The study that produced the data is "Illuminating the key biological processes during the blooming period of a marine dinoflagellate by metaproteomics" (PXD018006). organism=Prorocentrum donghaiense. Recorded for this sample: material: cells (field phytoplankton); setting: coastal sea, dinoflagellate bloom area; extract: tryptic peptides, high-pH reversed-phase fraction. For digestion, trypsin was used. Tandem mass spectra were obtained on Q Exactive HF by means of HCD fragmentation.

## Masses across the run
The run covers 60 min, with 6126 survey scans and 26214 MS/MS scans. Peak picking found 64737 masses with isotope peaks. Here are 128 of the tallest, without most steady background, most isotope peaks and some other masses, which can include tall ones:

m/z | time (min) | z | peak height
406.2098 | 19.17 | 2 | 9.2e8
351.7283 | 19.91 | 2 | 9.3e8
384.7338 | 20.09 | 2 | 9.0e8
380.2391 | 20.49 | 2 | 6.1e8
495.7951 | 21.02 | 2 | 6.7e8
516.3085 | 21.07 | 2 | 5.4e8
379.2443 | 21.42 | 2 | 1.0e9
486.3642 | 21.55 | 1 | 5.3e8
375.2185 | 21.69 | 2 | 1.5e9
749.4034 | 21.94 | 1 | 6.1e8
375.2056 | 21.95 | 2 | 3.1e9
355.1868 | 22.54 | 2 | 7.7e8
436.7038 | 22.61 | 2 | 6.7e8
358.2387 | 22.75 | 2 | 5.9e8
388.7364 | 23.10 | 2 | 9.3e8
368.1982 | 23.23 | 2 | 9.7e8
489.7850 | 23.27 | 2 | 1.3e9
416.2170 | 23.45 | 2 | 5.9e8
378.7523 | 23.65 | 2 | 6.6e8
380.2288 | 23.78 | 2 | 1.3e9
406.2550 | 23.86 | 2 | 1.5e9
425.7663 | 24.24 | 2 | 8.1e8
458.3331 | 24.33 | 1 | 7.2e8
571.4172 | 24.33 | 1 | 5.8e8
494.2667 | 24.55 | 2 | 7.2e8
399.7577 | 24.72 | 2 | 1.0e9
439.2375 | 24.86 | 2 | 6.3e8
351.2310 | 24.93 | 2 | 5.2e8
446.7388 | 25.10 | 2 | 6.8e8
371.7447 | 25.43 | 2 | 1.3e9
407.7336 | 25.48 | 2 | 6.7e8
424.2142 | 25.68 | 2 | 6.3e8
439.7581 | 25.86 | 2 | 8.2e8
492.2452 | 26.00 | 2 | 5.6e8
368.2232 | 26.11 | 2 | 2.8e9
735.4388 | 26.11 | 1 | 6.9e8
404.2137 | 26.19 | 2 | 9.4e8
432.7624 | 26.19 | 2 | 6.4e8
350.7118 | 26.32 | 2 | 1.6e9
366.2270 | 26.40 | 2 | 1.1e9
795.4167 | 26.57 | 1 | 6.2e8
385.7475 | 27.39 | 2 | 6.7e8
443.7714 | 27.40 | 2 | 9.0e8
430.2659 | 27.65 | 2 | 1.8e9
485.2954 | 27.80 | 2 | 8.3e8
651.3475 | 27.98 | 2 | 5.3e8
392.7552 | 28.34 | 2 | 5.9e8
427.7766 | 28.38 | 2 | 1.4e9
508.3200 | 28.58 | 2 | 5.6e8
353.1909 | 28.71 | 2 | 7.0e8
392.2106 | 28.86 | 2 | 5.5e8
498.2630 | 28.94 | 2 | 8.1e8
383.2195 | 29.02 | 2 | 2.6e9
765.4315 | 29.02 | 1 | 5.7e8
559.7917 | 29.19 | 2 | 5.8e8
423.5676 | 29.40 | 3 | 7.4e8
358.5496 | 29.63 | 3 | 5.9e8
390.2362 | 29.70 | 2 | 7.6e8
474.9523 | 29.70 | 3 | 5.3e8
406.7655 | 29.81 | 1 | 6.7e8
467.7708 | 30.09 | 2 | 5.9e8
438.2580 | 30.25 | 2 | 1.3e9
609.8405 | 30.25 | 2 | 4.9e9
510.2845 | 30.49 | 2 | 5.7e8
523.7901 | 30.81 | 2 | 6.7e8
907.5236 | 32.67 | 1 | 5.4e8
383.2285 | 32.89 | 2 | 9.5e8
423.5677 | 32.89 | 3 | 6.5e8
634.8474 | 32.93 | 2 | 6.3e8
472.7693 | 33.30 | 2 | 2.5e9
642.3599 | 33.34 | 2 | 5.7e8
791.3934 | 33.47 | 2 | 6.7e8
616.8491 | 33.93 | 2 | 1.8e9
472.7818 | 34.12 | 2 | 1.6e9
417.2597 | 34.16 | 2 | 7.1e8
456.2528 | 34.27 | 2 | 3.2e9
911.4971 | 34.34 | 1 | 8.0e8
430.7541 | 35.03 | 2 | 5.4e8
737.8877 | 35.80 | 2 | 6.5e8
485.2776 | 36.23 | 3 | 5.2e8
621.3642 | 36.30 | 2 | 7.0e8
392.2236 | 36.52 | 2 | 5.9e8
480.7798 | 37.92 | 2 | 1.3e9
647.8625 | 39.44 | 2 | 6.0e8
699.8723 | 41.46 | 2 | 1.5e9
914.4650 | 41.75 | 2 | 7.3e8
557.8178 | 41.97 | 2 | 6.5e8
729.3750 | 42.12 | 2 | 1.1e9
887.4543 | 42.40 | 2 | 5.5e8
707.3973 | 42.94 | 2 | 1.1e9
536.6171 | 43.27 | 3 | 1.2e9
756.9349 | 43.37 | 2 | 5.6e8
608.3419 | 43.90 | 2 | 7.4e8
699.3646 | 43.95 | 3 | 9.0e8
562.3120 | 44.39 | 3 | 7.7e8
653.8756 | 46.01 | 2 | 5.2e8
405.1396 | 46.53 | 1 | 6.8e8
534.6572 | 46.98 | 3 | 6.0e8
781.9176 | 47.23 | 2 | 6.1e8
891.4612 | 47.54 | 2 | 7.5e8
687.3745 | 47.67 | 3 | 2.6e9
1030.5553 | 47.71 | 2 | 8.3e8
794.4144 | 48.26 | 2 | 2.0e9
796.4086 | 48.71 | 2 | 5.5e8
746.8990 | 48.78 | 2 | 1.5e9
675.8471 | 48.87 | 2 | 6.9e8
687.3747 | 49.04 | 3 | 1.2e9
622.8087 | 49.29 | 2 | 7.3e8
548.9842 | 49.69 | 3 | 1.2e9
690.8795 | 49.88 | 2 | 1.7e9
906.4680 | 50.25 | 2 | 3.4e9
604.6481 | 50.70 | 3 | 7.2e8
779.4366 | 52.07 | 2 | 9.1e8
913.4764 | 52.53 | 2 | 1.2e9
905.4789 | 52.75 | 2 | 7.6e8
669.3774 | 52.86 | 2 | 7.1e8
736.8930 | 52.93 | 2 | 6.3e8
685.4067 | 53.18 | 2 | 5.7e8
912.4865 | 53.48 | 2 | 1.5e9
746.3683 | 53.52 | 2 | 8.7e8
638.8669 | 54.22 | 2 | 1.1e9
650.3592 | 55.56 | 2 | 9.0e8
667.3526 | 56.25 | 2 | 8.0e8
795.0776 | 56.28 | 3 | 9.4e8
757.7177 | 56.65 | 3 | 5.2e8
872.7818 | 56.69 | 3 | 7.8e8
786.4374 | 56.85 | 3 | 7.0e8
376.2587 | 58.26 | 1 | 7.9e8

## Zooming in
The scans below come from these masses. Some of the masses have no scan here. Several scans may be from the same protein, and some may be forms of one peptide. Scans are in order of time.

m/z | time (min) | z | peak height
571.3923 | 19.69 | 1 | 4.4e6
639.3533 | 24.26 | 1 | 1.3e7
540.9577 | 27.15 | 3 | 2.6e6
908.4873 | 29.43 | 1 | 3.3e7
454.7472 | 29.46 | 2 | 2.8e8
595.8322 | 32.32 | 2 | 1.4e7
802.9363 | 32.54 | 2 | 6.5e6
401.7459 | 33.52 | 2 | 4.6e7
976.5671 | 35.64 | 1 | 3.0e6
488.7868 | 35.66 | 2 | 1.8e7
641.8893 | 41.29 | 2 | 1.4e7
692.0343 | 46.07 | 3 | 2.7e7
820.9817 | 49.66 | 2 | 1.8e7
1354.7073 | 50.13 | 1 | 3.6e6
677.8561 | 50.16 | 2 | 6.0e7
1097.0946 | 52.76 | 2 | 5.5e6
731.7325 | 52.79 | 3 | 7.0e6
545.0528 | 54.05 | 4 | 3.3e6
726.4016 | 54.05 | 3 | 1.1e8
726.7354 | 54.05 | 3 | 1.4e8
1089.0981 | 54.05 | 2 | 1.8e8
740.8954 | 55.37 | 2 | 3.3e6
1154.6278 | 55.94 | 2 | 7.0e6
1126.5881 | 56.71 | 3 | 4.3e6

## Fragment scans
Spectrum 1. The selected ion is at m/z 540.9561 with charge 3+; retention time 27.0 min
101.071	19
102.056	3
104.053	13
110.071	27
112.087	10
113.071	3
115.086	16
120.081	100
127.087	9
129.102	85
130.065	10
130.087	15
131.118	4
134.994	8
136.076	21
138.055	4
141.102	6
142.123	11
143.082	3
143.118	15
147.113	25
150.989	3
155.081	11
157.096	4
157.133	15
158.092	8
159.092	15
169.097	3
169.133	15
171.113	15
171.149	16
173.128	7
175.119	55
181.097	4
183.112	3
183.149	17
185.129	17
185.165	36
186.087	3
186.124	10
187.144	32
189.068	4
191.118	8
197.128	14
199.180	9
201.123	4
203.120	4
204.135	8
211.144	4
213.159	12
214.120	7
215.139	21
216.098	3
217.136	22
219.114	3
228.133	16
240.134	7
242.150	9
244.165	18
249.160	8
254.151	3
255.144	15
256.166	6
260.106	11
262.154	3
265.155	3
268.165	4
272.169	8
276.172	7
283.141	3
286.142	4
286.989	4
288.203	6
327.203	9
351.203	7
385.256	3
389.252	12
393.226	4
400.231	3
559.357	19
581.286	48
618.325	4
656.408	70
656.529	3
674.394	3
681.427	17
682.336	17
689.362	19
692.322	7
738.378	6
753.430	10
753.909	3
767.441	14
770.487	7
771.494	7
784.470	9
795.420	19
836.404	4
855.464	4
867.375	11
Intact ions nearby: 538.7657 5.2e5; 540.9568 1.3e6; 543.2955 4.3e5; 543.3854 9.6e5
Peptide call: FKGGVEAM(+15.99)QPGITLR selected as M+1 [99%]
Protein: Aconitase/3-isopropylmalate dehydratase large subunit alpha/beta/alpha domain-containing protein (PCOR1329_LOCUS37197, A0ABN9TAE3, Prorocentrum cordatum)
Explained peaks: immonium Q (101.071), immonium E (102.056), immonium M (104.053), immonium R-NH3 (112.087), immonium F (120.081), y1-NH3+ (158.092), y1+ (175.119), y3-H2O++ (186.124), internal GGV (214.120), internal PGI (268.165), b2+ (276.172), internal QPG (283.141), internal GVE (286.142), y2+ (288.203), y3+ (389.252), y5+ (559.357), b6+ (618.325), y6+ (656.408), b7+ (689.362), y7-NH3+ (767.441), y7+ (784.470), b8+ (836.404)

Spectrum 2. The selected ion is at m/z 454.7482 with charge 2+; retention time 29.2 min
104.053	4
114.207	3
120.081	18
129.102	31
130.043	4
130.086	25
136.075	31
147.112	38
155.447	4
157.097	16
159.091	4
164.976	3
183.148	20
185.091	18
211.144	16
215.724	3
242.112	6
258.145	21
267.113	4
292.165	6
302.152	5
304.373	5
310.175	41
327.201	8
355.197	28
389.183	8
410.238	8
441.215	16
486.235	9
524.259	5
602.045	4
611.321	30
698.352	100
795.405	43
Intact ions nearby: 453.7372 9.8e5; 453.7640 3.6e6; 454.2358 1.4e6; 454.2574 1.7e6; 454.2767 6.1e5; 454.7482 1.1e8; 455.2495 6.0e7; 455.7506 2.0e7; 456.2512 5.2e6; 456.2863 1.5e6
Peptide call: LPSGLMYK [99%]
Protein: peptidylprolyl isomerase (PCOR1329_LOCUS66596, A0ABN9WI33, Prorocentrum cordatum)
Explained peaks: immonium M (104.053), y1-H2O+ (129.102), y1-NH3+ (130.086), immonium Y (136.075), y1+ (147.112), internal PS-CO (157.097), a2+ (183.148), internal PS (185.091), b2+ (211.144), internal PSG (242.112), internal SGL (258.145), y2-H2O+ (292.165), internal GLM (302.152), y2+ (310.175), a4+ (327.201), b4+ (355.197), internal SGLM (389.183), y3+ (441.215), internal PSGLM (486.235), y5+ (611.321), y6+ (698.352), y7+ (795.405)

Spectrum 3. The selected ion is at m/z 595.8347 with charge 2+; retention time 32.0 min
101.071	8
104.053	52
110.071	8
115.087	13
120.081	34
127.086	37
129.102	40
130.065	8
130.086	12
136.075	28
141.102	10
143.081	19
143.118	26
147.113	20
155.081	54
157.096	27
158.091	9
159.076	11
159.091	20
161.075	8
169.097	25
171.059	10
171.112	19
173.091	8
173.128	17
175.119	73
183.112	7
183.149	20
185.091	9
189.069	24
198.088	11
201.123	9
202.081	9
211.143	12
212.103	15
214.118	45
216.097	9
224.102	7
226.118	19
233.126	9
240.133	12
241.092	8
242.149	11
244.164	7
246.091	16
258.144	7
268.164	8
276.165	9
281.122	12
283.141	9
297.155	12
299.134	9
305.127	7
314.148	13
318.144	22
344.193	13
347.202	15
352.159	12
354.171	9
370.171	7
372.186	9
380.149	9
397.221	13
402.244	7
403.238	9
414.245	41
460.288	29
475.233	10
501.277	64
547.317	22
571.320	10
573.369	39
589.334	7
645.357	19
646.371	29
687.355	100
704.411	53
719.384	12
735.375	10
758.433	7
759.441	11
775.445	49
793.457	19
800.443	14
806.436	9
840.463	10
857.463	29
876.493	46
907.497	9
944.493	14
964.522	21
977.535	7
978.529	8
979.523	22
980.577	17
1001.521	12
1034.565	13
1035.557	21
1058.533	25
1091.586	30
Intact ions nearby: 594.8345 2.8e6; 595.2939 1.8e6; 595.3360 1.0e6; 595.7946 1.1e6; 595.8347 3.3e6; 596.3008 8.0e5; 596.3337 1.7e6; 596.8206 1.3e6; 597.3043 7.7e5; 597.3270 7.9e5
Peptide call: VGGTTAMILATR [90%]
Protein: Uncharacterized protein (PCOR1329_LOCUS14282, A0ABN9QRG9, Prorocentrum cordatum)
Explained peaks: immonium M (104.053), a2+ (129.102), b2+ (157.096), y1-NH3+ (158.091), y1+ (175.119), internal GGT-H2O (198.088), b3+ (214.118), internal GGT (216.097), y2+ (276.165), b4-H2O+ (297.155), y6-NH3++ (344.193), y3+ (347.202), y4+ (460.288), y5+ (573.369), y6+ (704.411), y7+ (775.445), y8+ (876.493), y9+ (977.535), y10+ (1034.565), y11+ (1091.586)

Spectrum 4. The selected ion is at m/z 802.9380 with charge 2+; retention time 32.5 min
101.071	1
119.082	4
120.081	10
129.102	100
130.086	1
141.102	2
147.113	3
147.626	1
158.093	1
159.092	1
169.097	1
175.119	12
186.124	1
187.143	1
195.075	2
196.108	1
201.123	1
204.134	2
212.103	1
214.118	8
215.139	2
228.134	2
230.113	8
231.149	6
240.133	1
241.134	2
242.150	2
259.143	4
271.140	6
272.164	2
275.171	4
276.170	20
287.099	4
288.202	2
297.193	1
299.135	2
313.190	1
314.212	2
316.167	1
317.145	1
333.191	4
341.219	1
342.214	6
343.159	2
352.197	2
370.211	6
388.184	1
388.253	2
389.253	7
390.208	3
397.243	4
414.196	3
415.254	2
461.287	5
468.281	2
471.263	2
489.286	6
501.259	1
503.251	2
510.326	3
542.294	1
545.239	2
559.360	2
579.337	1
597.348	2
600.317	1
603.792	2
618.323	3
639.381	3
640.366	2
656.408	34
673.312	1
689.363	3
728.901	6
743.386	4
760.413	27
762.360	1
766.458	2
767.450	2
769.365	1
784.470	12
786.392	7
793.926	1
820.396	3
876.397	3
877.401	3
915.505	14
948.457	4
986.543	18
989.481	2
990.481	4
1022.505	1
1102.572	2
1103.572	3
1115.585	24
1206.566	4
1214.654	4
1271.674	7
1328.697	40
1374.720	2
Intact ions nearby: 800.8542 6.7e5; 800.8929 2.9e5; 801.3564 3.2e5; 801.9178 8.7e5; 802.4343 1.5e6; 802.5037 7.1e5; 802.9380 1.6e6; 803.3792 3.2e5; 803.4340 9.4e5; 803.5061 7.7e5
Peptide call: FKGGVEAMQPGITLR selected as M+1 [99%]
Protein: Aconitase/3-isopropylmalate dehydratase large subunit alpha/beta/alpha domain-containing protein (PCOR1329_LOCUS37197, A0ABN9TAE3, Prorocentrum cordatum)
Explained peaks: immonium Q (101.071), immonium F (120.081), y1-NH3+ (158.093), y1+ (175.119), internal KG (186.124), internal IT-CO (187.143), internal GGV (214.118), internal IT (215.139), b2-NH3+ (259.143), b2+ (276.170), y2+ (288.202), b3-NH3+ (316.167), b3+ (333.191), internal KGGV (342.214), internal GGVE (343.159), y3+ (389.253), a5+ (461.287), b5+ (489.286), y5+ (559.360), b6-H2O+ (600.317), b6+ (618.323), y6-NH3+ (639.381), y6+ (656.408), b7+ (689.363), y14++ (728.901), y7-H2O+ (766.458), y7+ (784.470), prec-NH3++ (793.926), b8+ (820.396), y8+ (915.505), b9+ (948.457), y9+ (986.543), y10+ (1115.585), y11+ (1214.654), y12+ (1271.674), y13+ (1328.697)

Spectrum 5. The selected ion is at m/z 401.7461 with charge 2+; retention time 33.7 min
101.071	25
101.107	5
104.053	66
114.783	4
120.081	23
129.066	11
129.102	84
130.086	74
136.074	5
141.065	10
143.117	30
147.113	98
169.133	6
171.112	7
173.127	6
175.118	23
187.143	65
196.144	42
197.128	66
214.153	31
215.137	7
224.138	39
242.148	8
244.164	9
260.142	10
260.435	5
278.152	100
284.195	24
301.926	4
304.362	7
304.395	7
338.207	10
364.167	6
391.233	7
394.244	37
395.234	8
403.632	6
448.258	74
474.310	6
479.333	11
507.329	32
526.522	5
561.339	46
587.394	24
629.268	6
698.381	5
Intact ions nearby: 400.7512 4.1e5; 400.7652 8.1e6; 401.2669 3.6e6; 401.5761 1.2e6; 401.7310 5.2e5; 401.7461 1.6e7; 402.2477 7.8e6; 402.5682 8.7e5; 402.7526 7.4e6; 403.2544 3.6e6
Peptide call: QLLGIMK [45%] or QLLGLMK [45%]
Protein: Aldehyde dehydrogenase domain-containing protein (PCOR1329_LOCUS77032, A0ABN9XM35, Prorocentrum cordatum)
Explained peaks for the first candidate: a1+ (101.071), immonium K (101.107), immonium M (104.053), y1-H2O+ (129.102), y1-NH3+ (130.086), internal LG-CO (143.117), y1+ (147.113), internal LG (171.112), a2+ (214.153), b2-H2O+ (224.138), b2+ (242.148), y2-H2O+ (260.142), y2+ (278.152), internal LLG (284.195), b3-NH3+ (338.207), y3+ (391.233), b4-H2O+ (394.244), b4-NH3+ (395.234), y4+ (448.258), b5-H2O+ (507.329), y5+ (561.339)

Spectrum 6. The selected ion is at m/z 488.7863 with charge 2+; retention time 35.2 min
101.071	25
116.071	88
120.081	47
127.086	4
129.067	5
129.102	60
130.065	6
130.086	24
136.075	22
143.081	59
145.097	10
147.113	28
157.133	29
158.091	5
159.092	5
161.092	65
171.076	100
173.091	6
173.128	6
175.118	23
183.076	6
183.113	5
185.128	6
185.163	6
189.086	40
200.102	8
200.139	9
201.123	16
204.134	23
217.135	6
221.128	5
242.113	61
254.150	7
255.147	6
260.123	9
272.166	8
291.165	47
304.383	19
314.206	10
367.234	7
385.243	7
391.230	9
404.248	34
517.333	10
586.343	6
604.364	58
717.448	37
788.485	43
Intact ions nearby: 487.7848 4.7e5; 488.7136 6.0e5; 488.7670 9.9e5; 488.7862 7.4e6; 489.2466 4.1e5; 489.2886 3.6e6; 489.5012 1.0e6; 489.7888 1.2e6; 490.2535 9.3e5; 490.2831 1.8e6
Peptide call: STALSILSGK [99%]
Protein: ATP-dependent transporter ycf16 (PCOR1329_LOCUS82898, A0ABN9Y6D4, Prorocentrum cordatum)
Explained peaks: y1-H2O+ (129.102), y1-NH3+ (130.086), internal TA-CO (145.097), y1+ (147.113), internal AL-CO (157.133), a2+ (161.092), b2-H2O+ (171.076), internal TA (173.091), internal LS-CO (173.128), internal LS-H2O (183.113), internal AL (185.128), b2+ (189.086), internal LS (201.123), y2+ (204.134), b3-H2O+ (242.113), b3+ (260.123), y3+ (291.165), internal LSI (314.206), internal ALSI (385.243), y4+ (404.248), y5+ (517.333), y6+ (604.364), y7+ (717.448), y8+ (788.485)

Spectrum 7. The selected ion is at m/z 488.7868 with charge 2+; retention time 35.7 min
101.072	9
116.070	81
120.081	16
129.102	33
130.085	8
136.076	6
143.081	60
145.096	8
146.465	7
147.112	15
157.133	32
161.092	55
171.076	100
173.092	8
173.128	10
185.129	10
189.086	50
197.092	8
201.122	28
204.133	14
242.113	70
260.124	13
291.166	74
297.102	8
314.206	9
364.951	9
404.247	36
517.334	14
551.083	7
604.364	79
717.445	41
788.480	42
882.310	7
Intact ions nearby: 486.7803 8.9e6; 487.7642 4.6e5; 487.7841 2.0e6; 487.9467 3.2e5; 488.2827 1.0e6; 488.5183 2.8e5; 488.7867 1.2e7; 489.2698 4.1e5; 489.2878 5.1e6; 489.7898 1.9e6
Same precursor as scan 6. Recurring here: that scan's y1+, y2+, y3+, y4+, y5+, y6+, y7+ and y8+.
Peptide call: STALSILSGK [99%]
Protein: ATP-dependent transporter ycf16 (PCOR1329_LOCUS82898, A0ABN9Y6D4, Prorocentrum cordatum)
Explained peaks: y1-H2O+ (129.102), y1-NH3+ (130.085), internal TA-CO (145.096), y1+ (147.112), internal AL-CO (157.133), a2+ (161.092), b2-H2O+ (171.076), internal TA (173.092), internal LS-CO (173.128), internal AL (185.129), b2+ (189.086), internal LS (201.122), y2+ (204.133), b3-H2O+ (242.113), b3+ (260.124), y3+ (291.166), internal LSI (314.206), y4+ (404.247), y5+ (517.334), y6+ (604.364), y7+ (717.445), y8+ (788.480)

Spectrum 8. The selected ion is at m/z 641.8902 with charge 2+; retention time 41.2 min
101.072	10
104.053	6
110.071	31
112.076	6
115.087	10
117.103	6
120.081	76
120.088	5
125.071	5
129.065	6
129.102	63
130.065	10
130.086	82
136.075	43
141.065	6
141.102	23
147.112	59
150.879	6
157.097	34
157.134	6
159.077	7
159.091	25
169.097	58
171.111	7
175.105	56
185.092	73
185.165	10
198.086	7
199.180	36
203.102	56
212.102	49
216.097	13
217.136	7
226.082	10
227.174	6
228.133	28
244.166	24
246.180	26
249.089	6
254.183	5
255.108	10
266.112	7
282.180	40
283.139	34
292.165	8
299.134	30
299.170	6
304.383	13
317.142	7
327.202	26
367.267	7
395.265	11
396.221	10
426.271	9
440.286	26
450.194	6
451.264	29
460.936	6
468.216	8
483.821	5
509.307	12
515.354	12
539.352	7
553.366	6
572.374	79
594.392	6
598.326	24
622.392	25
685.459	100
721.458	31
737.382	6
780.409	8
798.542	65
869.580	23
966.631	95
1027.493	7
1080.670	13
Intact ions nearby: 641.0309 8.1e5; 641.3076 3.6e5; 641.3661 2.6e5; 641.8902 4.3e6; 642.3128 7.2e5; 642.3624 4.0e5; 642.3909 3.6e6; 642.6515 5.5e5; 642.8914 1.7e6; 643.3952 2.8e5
Peptide call: TTNPAILGGLVVK [99%]
Protein: Uncharacterized protein (PCOR1329_LOCUS84160, A0ABN9YAU3, Prorocentrum cordatum)
Explained peaks: y1-H2O+ (129.102), y1-NH3+ (130.086), internal PA-CO (141.102), y1+ (147.112), internal PA (169.097), internal LG (171.111), a2+ (175.105), b2-H2O+ (185.092), internal TN-H2O (198.086), internal IL-CO (199.180), b2+ (203.102), internal NP (212.102), internal TN (216.097), internal IL (227.174), internal LGG (228.133), y2+ (246.180), internal PAI (282.180), internal NPA (283.139), b3-H2O+ (299.134), b3+ (317.142), internal GGLV (327.202), internal PAIL (395.265), internal NPAI (396.221), y10++ (483.821), internal PAILGG (509.307), y5+ (515.354), y6+ (572.374), y7+ (685.459), y8+ (798.542), y9+ (869.580), y10+ (966.631), y11+ (1080.670)

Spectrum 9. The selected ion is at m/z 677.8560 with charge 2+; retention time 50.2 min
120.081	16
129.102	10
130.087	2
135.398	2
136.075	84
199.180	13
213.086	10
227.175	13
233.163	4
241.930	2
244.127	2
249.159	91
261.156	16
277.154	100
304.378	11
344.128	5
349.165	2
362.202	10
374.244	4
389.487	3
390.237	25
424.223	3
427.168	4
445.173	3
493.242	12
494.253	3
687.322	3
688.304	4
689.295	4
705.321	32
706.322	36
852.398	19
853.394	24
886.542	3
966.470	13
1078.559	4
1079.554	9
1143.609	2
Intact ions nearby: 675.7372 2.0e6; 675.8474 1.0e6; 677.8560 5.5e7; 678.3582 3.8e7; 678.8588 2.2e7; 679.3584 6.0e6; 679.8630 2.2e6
Peptide call: LYLLFPDMTNK [98%]
Protein: CSN8/PSMD8/EIF3K domain-containing protein (PCOR1329_LOCUS82502, A0ABN9Y4P0, Prorocentrum cordatum)
Explained peaks: immonium F (120.081), y1-H2O+ (129.102), y1-NH3+ (130.087), immonium Y (136.075), internal LL-CO (199.180), internal PD (213.086), internal LL (227.175), y2-NH3+ (244.127), a2+ (249.159), y2+ (261.156), b2+ (277.154), internal PDM (344.128), y3+ (362.202), internal LLF (374.244), b3+ (390.237), internal PDMT (445.173), y4+ (493.242), y6+ (705.321), y9+ (1078.559)

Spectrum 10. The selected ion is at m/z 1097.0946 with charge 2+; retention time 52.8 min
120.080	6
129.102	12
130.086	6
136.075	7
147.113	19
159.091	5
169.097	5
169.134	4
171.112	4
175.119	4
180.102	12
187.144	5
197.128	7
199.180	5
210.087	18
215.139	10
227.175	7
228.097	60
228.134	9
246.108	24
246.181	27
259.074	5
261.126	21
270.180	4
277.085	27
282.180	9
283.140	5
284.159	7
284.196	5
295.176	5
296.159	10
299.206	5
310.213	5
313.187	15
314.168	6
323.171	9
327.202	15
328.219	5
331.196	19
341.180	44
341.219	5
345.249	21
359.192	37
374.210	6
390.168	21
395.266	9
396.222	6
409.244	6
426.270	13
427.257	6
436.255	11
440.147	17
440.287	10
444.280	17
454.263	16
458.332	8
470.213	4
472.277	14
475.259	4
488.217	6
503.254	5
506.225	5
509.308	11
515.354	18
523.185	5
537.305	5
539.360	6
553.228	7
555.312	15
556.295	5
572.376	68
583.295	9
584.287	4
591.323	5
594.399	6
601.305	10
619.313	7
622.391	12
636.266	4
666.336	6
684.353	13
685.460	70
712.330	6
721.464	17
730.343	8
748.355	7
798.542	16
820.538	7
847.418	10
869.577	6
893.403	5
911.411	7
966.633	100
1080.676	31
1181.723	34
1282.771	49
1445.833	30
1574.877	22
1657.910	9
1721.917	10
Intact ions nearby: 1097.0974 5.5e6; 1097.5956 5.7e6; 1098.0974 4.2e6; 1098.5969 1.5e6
Relative to scan 8, this peptide measures about 910.41 Da heavier. Shared peaks include scan 8's y2+, y5+, y6+, y7+, y8+, y9+, y10+ and y11+.
Peptide call: GSTLLM(+15.99)EYTTNPAILGGLVVK [99%]
Protein: Uncharacterized protein (PCOR1329_LOCUS84160, A0ABN9YAU3, Prorocentrum cordatum)
Explained peaks: y1-H2O+ (129.102), y1-NH3+ (130.086), immonium Y (136.075), y1+ (147.113), internal PA (169.097), internal LG (171.112), internal TL-CO (187.144), internal TL-H2O (197.128), internal LL-CO (199.180), internal TL (215.139), internal LL (227.175), b3-H2O+ (228.097), internal LGG (228.134), b3+ (246.108), y2+ (246.181), internal M(+15.99)E-H2O (259.074), internal LM(+15.99) (261.126), internal GLV (270.180), internal M(+15.99)E (277.085), internal PAI (282.180), internal NPA (283.140), internal ILG (284.196), internal GGLV (327.202), y3-NH3+ (328.219), a4+ (331.196), b4-H2O+ (341.180), internal ILGG (341.219), y3+ (345.249), b4+ (359.192), internal LLM(+15.99) (374.210), internal LM(+15.99)E (390.168), internal PAIL (395.266), internal NPAI (396.222), internal M(+15.99)EY (440.147), a5+ (444.280), b5-H2O+ (454.263), y4+ (458.332), b5+ (472.277), internal TLLM(+15.99) (475.259), internal LLM(+15.99)E (503.254), internal PAILGG (509.308), y5+ (515.354), internal LM(+15.99)EY (553.228), b6-CH4SO+ (555.312), y6+ (572.376), b6-H2O+ (601.305), b6+ (619.313), b7-CH4SO+ (684.353), y7+ (685.460), b7-H2O+ (730.343), b7+ (748.355), y8+ (798.542), b8-CH4SO+ (847.418), y9+ (869.577), b8-H2O+ (893.403), b8+ (911.411), y10+ (966.633), y11+ (1080.676), y12+ (1181.723), y13+ (1282.771), y14+ (1445.833), y15+ (1574.877), y16-CH4SO+ (1657.910), y16+ (1721.917)

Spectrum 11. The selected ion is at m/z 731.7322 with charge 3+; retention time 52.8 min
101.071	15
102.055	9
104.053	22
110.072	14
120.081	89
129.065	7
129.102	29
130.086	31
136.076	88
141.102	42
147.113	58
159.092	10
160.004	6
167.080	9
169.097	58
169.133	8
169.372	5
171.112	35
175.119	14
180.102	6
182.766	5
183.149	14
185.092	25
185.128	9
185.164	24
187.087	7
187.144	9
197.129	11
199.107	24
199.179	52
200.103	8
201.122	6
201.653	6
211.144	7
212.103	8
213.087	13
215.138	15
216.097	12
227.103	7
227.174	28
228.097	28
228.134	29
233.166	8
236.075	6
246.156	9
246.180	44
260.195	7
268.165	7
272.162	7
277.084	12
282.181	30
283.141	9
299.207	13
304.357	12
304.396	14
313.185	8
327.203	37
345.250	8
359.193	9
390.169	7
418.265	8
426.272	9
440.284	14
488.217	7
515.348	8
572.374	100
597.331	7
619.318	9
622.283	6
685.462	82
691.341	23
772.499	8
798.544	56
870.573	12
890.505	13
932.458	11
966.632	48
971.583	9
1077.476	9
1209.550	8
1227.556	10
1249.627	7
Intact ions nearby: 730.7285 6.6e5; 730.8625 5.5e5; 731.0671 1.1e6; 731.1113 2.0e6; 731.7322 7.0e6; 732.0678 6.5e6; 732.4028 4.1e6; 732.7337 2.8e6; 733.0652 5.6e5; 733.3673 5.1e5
The same neutral mass as scan 10, in a different charge state and at about the same time. Shared peaks include scan 10's y1+, y2+, y3+, y5+, y6+, y7+, y8+ and y10+.
Peptide call: GSTLLM(+15.99)EYTTNPAILGGLVVK [99%]
Protein: Uncharacterized protein (PCOR1329_LOCUS84160, A0ABN9YAU3, Prorocentrum cordatum)
Explained peaks: immonium E (102.055), immonium M (104.053), y1-H2O+ (129.102), y1-NH3+ (130.086), immonium Y (136.076), y1+ (147.113), b3-H2O+ (228.097), internal LGG (228.134), y2+ (246.180), internal PAI (282.181), internal NPA (283.141), internal GGLV (327.203), y3+ (345.250), b4+ (359.193), internal LM(+15.99)E (390.169), y5+ (515.348), y6+ (572.374), b6+ (619.318), y7+ (685.462), y8+ (798.544), y10+ (966.632), b11-H2O+ (1209.550), b11+ (1227.556)

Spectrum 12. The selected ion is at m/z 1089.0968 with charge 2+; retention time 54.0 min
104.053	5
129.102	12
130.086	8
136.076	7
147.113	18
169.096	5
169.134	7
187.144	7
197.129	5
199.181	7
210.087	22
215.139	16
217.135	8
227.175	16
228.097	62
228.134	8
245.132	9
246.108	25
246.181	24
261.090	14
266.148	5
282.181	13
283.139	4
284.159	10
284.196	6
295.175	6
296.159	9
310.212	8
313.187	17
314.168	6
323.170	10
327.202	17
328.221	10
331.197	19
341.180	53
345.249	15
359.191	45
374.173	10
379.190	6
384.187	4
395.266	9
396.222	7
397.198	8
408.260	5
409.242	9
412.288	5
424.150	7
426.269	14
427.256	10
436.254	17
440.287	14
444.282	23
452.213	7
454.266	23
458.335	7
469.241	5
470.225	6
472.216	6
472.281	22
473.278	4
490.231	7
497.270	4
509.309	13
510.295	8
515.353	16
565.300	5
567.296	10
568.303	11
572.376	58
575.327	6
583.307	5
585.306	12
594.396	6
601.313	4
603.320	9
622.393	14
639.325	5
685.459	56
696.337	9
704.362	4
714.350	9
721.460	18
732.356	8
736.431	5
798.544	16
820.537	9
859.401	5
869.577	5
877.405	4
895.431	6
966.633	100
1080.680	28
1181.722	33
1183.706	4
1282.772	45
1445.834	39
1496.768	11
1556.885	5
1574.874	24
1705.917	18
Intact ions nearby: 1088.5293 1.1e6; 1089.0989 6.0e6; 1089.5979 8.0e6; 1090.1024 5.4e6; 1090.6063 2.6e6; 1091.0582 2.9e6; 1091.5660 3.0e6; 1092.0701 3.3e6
Compared with scan 10, this peptide measures about 16.00 Da lighter. The peaks in common include that scan's y8+, y9+, y10+, y11+, y12+, y13+, y14+ and y15+. Shifted by that mass: scan 10's b6+ to 603.320, b7+ to 732.356, y16+ to 1705.917.
Peptide call: GSTLLMEYTTNPAILGGLVVK [99%]
Protein: Uncharacterized protein (PCOR1329_LOCUS84160, A0ABN9YAU3, Prorocentrum cordatum)
Explained peaks: immonium M (104.053), y1-H2O+ (129.102), y1-NH3+ (130.086), immonium Y (136.076), y1+ (147.113), internal PA (169.096), internal TL-CO (187.144), internal TL-H2O (197.129), internal LL-CO (199.181), internal TL (215.139), internal LM-CO (217.135), internal LL (227.175), b3-H2O+ (228.097), internal LGG (228.134), internal LM (245.132), b3+ (246.108), y2+ (246.181), internal ME (261.090), internal PAI (282.181), internal NPA (283.139), internal ILG (284.196), internal GGLV (327.202), y3-NH3+ (328.221), a4+ (331.197), b4-H2O+ (341.180), y3+ (345.249), b4+ (359.191), internal LME (374.173), internal TNPA (384.187), internal PAIL (395.266), internal NPAI (396.222), internal MEY (424.150), a5+ (444.282), b5-H2O+ (454.266), y4+ (458.335), b5+ (472.281), internal PAILGG (509.309), y5+ (515.353), y6+ (572.376), b6-H2O+ (585.306), b6+ (603.320), y7+ (685.459), a7+ (704.362), b7-H2O+ (714.350), b7+ (732.356), y8+ (798.544), y9+ (869.577), b8-H2O+ (877.405), y10+ (966.633), y11+ (1080.680), y12+ (1181.722), y13+ (1282.772), y14+ (1445.834), y15+ (1574.874), y16+ (1705.917)

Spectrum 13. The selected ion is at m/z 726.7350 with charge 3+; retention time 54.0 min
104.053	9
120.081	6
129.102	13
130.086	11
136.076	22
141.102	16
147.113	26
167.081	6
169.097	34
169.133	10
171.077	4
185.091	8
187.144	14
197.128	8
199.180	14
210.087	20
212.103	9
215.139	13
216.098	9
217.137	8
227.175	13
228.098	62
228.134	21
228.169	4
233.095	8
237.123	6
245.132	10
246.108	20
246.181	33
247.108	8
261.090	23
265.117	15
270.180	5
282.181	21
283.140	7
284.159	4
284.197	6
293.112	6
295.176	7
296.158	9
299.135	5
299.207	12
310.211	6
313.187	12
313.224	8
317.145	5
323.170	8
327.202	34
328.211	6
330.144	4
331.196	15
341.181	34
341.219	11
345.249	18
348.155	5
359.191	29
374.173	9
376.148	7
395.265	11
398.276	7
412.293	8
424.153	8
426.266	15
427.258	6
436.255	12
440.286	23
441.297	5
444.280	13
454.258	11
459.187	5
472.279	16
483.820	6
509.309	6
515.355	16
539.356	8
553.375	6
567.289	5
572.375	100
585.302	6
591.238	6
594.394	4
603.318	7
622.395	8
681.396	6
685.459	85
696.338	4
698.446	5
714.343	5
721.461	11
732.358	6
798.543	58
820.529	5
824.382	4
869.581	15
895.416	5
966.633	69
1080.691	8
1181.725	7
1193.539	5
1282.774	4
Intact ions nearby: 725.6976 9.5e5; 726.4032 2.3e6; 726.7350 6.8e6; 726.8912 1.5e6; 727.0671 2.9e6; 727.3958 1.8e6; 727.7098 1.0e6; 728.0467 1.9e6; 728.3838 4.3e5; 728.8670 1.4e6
Peptide call: GSTLLMEYTTNPAILGGLVVK selected as M+1 [99%]
Protein: Uncharacterized protein (PCOR1329_LOCUS84160, A0ABN9YAU3, Prorocentrum cordatum)
Explained peaks: immonium M (104.053), y1-H2O+ (129.102), y1-NH3+ (130.086), immonium Y (136.076), internal PA-CO (141.102), y1+ (147.113), internal PA (169.097), internal TL-CO (187.144), internal TL-H2O (197.128), internal LL-CO (199.180), internal NP (212.103), internal TL (215.139), internal TN (216.098), internal LM-CO (217.137), internal LL (227.175), b3-H2O+ (228.098), internal LGG (228.134), y2-H2O+ (228.169), internal ME-CO (233.095), internal YT-CO (237.123), internal LM (245.132), b3+ (246.108), y2+ (246.181), internal YT-H2O (247.108), internal ME (261.090), internal YT (265.117), internal GLV (270.180), internal PAI (282.181), internal NPA (283.140), internal ILG (284.197), internal EY (293.112), internal TTN-H2O (299.135), internal TTN (317.145), internal GGLV (327.202), a4+ (331.196), b4-H2O+ (341.181), internal ILGG (341.219), y3+ (345.249), b4+ (359.191), internal LME (374.173), internal PAIL (395.265), internal MEY (424.153), a5+ (444.280), b5+ (472.279), y10++ (483.820), internal PAILGG (509.309), y5+ (515.355), y6+ (572.375), b6-H2O+ (585.302), b6+ (603.318), y7+ (685.459), b7-H2O+ (714.343), b7+ (732.358), y8+ (798.543), y9+ (869.581), b8+ (895.416), y10+ (966.633), y12+ (1181.725), b11-H2O+ (1193.539), y13+ (1282.774)

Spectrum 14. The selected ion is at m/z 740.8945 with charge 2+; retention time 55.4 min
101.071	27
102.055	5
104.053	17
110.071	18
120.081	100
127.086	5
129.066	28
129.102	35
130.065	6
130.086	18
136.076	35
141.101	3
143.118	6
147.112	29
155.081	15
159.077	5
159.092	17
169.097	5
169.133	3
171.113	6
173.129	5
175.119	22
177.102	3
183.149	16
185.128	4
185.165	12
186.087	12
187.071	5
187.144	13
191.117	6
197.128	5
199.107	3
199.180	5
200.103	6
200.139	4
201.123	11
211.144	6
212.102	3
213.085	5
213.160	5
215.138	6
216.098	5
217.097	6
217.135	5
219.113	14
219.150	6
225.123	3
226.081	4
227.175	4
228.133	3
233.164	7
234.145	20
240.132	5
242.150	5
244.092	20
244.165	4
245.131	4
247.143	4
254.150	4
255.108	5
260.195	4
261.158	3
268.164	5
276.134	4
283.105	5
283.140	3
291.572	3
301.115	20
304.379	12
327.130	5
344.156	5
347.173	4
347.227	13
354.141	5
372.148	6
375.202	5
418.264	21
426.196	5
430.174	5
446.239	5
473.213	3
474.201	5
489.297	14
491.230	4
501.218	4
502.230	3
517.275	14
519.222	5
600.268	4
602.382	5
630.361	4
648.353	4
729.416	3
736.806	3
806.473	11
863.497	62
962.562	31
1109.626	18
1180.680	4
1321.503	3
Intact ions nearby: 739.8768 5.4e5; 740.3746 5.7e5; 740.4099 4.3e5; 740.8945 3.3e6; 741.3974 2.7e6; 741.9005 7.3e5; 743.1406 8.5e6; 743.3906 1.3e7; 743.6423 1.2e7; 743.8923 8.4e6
Peptide call: GAGDAFVGGFLAALSK [99%]
Protein: Adenosine kinase (PCOR1329_LOCUS30854, A0ABN9SMF7, Prorocentrum cordatum)
Explained peaks: a2+ (101.071), immonium F (120.081), b2+ (129.066), y1-H2O+ (129.102), y1-NH3+ (130.086), y1+ (147.112), internal DA-CO (159.077), internal LS-CO (173.129), internal LA (185.128), b3+ (186.087), internal DA (187.071), internal AF-CO (191.117), internal LS (201.123), internal AF (219.113), internal FV-CO (219.150), internal FL-CO (233.164), y2+ (234.145), internal AGD (244.092), internal FV (247.143), internal FL (261.158), b4-H2O+ (283.105), b4+ (301.115), a5+ (344.156), y3+ (347.227), b5-H2O+ (354.141), b5+ (372.148), internal AFVG (375.202), y4+ (418.264), y5+ (489.297), b6+ (519.222), b7-H2O+ (600.268), y6+ (602.382), y13++ (648.353), y8+ (806.473), y9+ (863.497), y10+ (962.562), y11+ (1109.626), y12+ (1180.680)

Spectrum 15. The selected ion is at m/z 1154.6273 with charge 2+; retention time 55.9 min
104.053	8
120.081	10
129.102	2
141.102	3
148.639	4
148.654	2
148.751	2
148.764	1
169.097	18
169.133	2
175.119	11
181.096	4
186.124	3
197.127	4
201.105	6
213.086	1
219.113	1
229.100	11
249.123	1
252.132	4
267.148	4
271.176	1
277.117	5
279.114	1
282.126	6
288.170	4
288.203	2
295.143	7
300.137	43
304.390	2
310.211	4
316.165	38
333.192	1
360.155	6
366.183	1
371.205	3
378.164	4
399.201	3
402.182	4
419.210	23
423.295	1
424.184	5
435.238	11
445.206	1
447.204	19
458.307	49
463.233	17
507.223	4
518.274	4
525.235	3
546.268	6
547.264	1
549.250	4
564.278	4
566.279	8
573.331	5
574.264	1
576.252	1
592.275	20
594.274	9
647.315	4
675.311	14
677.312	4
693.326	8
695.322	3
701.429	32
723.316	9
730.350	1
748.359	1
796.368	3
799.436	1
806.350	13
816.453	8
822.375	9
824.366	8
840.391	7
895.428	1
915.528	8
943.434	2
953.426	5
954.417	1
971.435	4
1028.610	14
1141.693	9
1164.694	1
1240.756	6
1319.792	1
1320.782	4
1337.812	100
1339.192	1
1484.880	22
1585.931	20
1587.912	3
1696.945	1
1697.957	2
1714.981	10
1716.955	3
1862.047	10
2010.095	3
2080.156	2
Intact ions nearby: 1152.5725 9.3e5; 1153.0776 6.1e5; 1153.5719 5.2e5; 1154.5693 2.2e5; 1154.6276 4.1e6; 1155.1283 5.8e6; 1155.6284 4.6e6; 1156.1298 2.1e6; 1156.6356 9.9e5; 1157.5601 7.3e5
Peptide call: not identified

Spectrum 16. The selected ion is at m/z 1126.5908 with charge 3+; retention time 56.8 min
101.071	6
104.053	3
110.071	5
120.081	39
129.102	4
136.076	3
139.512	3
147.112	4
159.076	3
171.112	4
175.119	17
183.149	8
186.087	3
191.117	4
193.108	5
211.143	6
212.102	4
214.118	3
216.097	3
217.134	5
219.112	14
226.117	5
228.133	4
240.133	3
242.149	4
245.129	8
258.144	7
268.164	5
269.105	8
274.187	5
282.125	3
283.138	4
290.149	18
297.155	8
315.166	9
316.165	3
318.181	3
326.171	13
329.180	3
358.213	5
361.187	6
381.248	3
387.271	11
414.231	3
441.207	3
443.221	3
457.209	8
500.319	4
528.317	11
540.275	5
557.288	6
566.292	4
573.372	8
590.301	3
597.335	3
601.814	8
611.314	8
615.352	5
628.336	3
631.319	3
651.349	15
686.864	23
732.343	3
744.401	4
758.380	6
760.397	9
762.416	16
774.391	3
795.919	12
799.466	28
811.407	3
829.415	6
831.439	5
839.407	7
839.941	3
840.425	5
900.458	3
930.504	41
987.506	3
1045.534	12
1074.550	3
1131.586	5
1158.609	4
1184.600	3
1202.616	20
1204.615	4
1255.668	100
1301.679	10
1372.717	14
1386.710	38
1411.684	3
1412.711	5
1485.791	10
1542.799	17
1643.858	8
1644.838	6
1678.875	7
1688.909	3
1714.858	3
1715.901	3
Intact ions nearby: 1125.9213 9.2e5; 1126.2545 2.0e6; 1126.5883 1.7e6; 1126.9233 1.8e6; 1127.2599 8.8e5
Peptide call: FPIGISFPAGSGAVAFAAATGVMPLDMPESVLVR selected as M+2 [95%]
Protein: Aconitase/3-isopropylmalate dehydratase large subunit alpha/beta/alpha domain-containing protein (PCOR1329_LOCUS37197, A0ABN9TAE3, Prorocentrum cordatum)
Explained peaks: immonium M (104.053), immonium F (120.081), internal TG (159.076), internal IG (171.112), y1+ (175.119), internal PI-CO (183.149), internal AF-CO (191.117), internal PI (211.143), internal AAA (214.118), internal AGS (216.097), a2+ (217.134), internal AF (219.112), internal PAG (226.117), internal GAV (228.133), internal GIS-H2O (240.133), internal AVA (242.149), b2+ (245.129), internal GIS (258.144), internal PIG (268.164), y2+ (274.187), internal AFA (290.149), internal SGAV (315.166), internal FPA (316.165), internal VAF (318.181), internal PLD (326.171), internal ATGV (329.180), b3+ (358.213), internal AFAA (361.187), internal PIGI (381.248), y3+ (387.271), internal PAGSGA (441.207), internal MPLD (457.209), a5+ (500.319), b5+ (528.317), y5+ (573.372), b6-H2O+ (597.335), b6+ (615.352), y11++ (628.336), b7-H2O+ (744.401), b7+ (762.416), y7+ (799.466), b9+ (930.504), y9+ (1045.534), b11+ (1074.550), b12+ (1131.586), y10+ (1158.609), b13-H2O+ (1184.600), b13+ (1202.616), y11+ (1255.668), b14+ (1301.679), b15+ (1372.717), y12+ (1386.710), y13+ (1485.791), y14+ (1542.799), y15+ (1643.858), y16+ (1714.858)

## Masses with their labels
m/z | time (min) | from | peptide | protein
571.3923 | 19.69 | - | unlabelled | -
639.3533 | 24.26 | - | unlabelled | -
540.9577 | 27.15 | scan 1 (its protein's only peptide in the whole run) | FKGGVEAM(+15.99)QPGITLR selected as M+1 | Aconitase/3-isopropylmalate dehydratase large subunit alpha/beta/alpha domain-containing protein (A0ABN9TAE3) (rests on one peptide)
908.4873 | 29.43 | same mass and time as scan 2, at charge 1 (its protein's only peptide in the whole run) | LPSGLMYK | peptidylprolyl isomerase (A0ABN9WI33) (rests on one peptide)
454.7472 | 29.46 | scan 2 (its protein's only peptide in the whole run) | LPSGLMYK | peptidylprolyl isomerase (A0ABN9WI33) (rests on one peptide)
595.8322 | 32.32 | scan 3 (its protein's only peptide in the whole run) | VGGTTAMILATR | Uncharacterized protein (A0ABN9QRG9) (rests on one peptide)
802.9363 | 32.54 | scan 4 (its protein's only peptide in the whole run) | FKGGVEAMQPGITLR selected as M+1 | Aconitase/3-isopropylmalate dehydratase large subunit alpha/beta/alpha domain-containing protein (A0ABN9TAE3) (rests on one peptide)
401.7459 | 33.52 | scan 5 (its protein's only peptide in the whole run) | QLLGIMK (I or L uncertain) | Aldehyde dehydrogenase domain-containing protein (A0ABN9XM35) (rests on one peptide)
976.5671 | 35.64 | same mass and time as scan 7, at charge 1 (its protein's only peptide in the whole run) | STALSILSGK | ATP-dependent transporter ycf16 (A0ABN9Y6D4) (rests on one peptide)
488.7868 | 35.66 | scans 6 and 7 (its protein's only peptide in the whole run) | STALSILSGK | ATP-dependent transporter ycf16 (A0ABN9Y6D4) (rests on one peptide)
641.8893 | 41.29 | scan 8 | TTNPAILGGLVVK | Uncharacterized protein (A0ABN9YAU3)
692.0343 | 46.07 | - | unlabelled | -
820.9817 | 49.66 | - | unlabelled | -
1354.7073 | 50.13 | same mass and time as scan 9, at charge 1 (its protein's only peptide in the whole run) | LYLLFPDMTNK | CSN8/PSMD8/EIF3K domain-containing protein (A0ABN9Y4P0) (rests on one peptide)
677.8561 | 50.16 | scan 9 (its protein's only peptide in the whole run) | LYLLFPDMTNK | CSN8/PSMD8/EIF3K domain-containing protein (A0ABN9Y4P0) (rests on one peptide)
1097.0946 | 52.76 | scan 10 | GSTLLM(+15.99)EYTTNPAILGGLVVK | Uncharacterized protein (A0ABN9YAU3)
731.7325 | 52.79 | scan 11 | GSTLLM(+15.99)EYTTNPAILGGLVVK | Uncharacterized protein (A0ABN9YAU3)
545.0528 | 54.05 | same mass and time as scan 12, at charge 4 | GSTLLMEYTTNPAILGGLVVK | Uncharacterized protein (A0ABN9YAU3)
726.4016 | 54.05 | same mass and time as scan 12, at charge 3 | GSTLLMEYTTNPAILGGLVVK | Uncharacterized protein (A0ABN9YAU3)
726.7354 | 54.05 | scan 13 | GSTLLMEYTTNPAILGGLVVK selected as M+1 | Uncharacterized protein (A0ABN9YAU3)
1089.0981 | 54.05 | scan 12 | GSTLLMEYTTNPAILGGLVVK | Uncharacterized protein (A0ABN9YAU3)
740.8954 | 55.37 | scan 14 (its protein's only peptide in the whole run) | GAGDAFVGGFLAALSK | Adenosine kinase (A0ABN9SMF7) (rests on one peptide)
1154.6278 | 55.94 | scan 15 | unlabelled | -
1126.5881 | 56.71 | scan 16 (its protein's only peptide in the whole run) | FPIGISFPAGSGAVAFAAATGVMPLDMPESVLVR selected as M+2 | Aconitase/3-isopropylmalate dehydratase large subunit alpha/beta/alpha domain-containing protein (A0ABN9TAE3) (rests on one peptide)

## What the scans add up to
- Scans 1, 4 and 16: 2 peptides of Aconitase/3-isopropylmalate dehydratase large subunit alpha/beta/alpha domain-containing protein (PCOR1329_LOCUS37197, A0ABN9TAE3, Prorocentrum cordatum). These scans cover residues 132-180 of its 502 residues.
- Scans 8, 10, 11, 12 and 13: 2 peptides of Uncharacterized protein (PCOR1329_LOCUS84160, A0ABN9YAU3, Prorocentrum cordatum). These scans cover residues 183-203 of its 230 residues.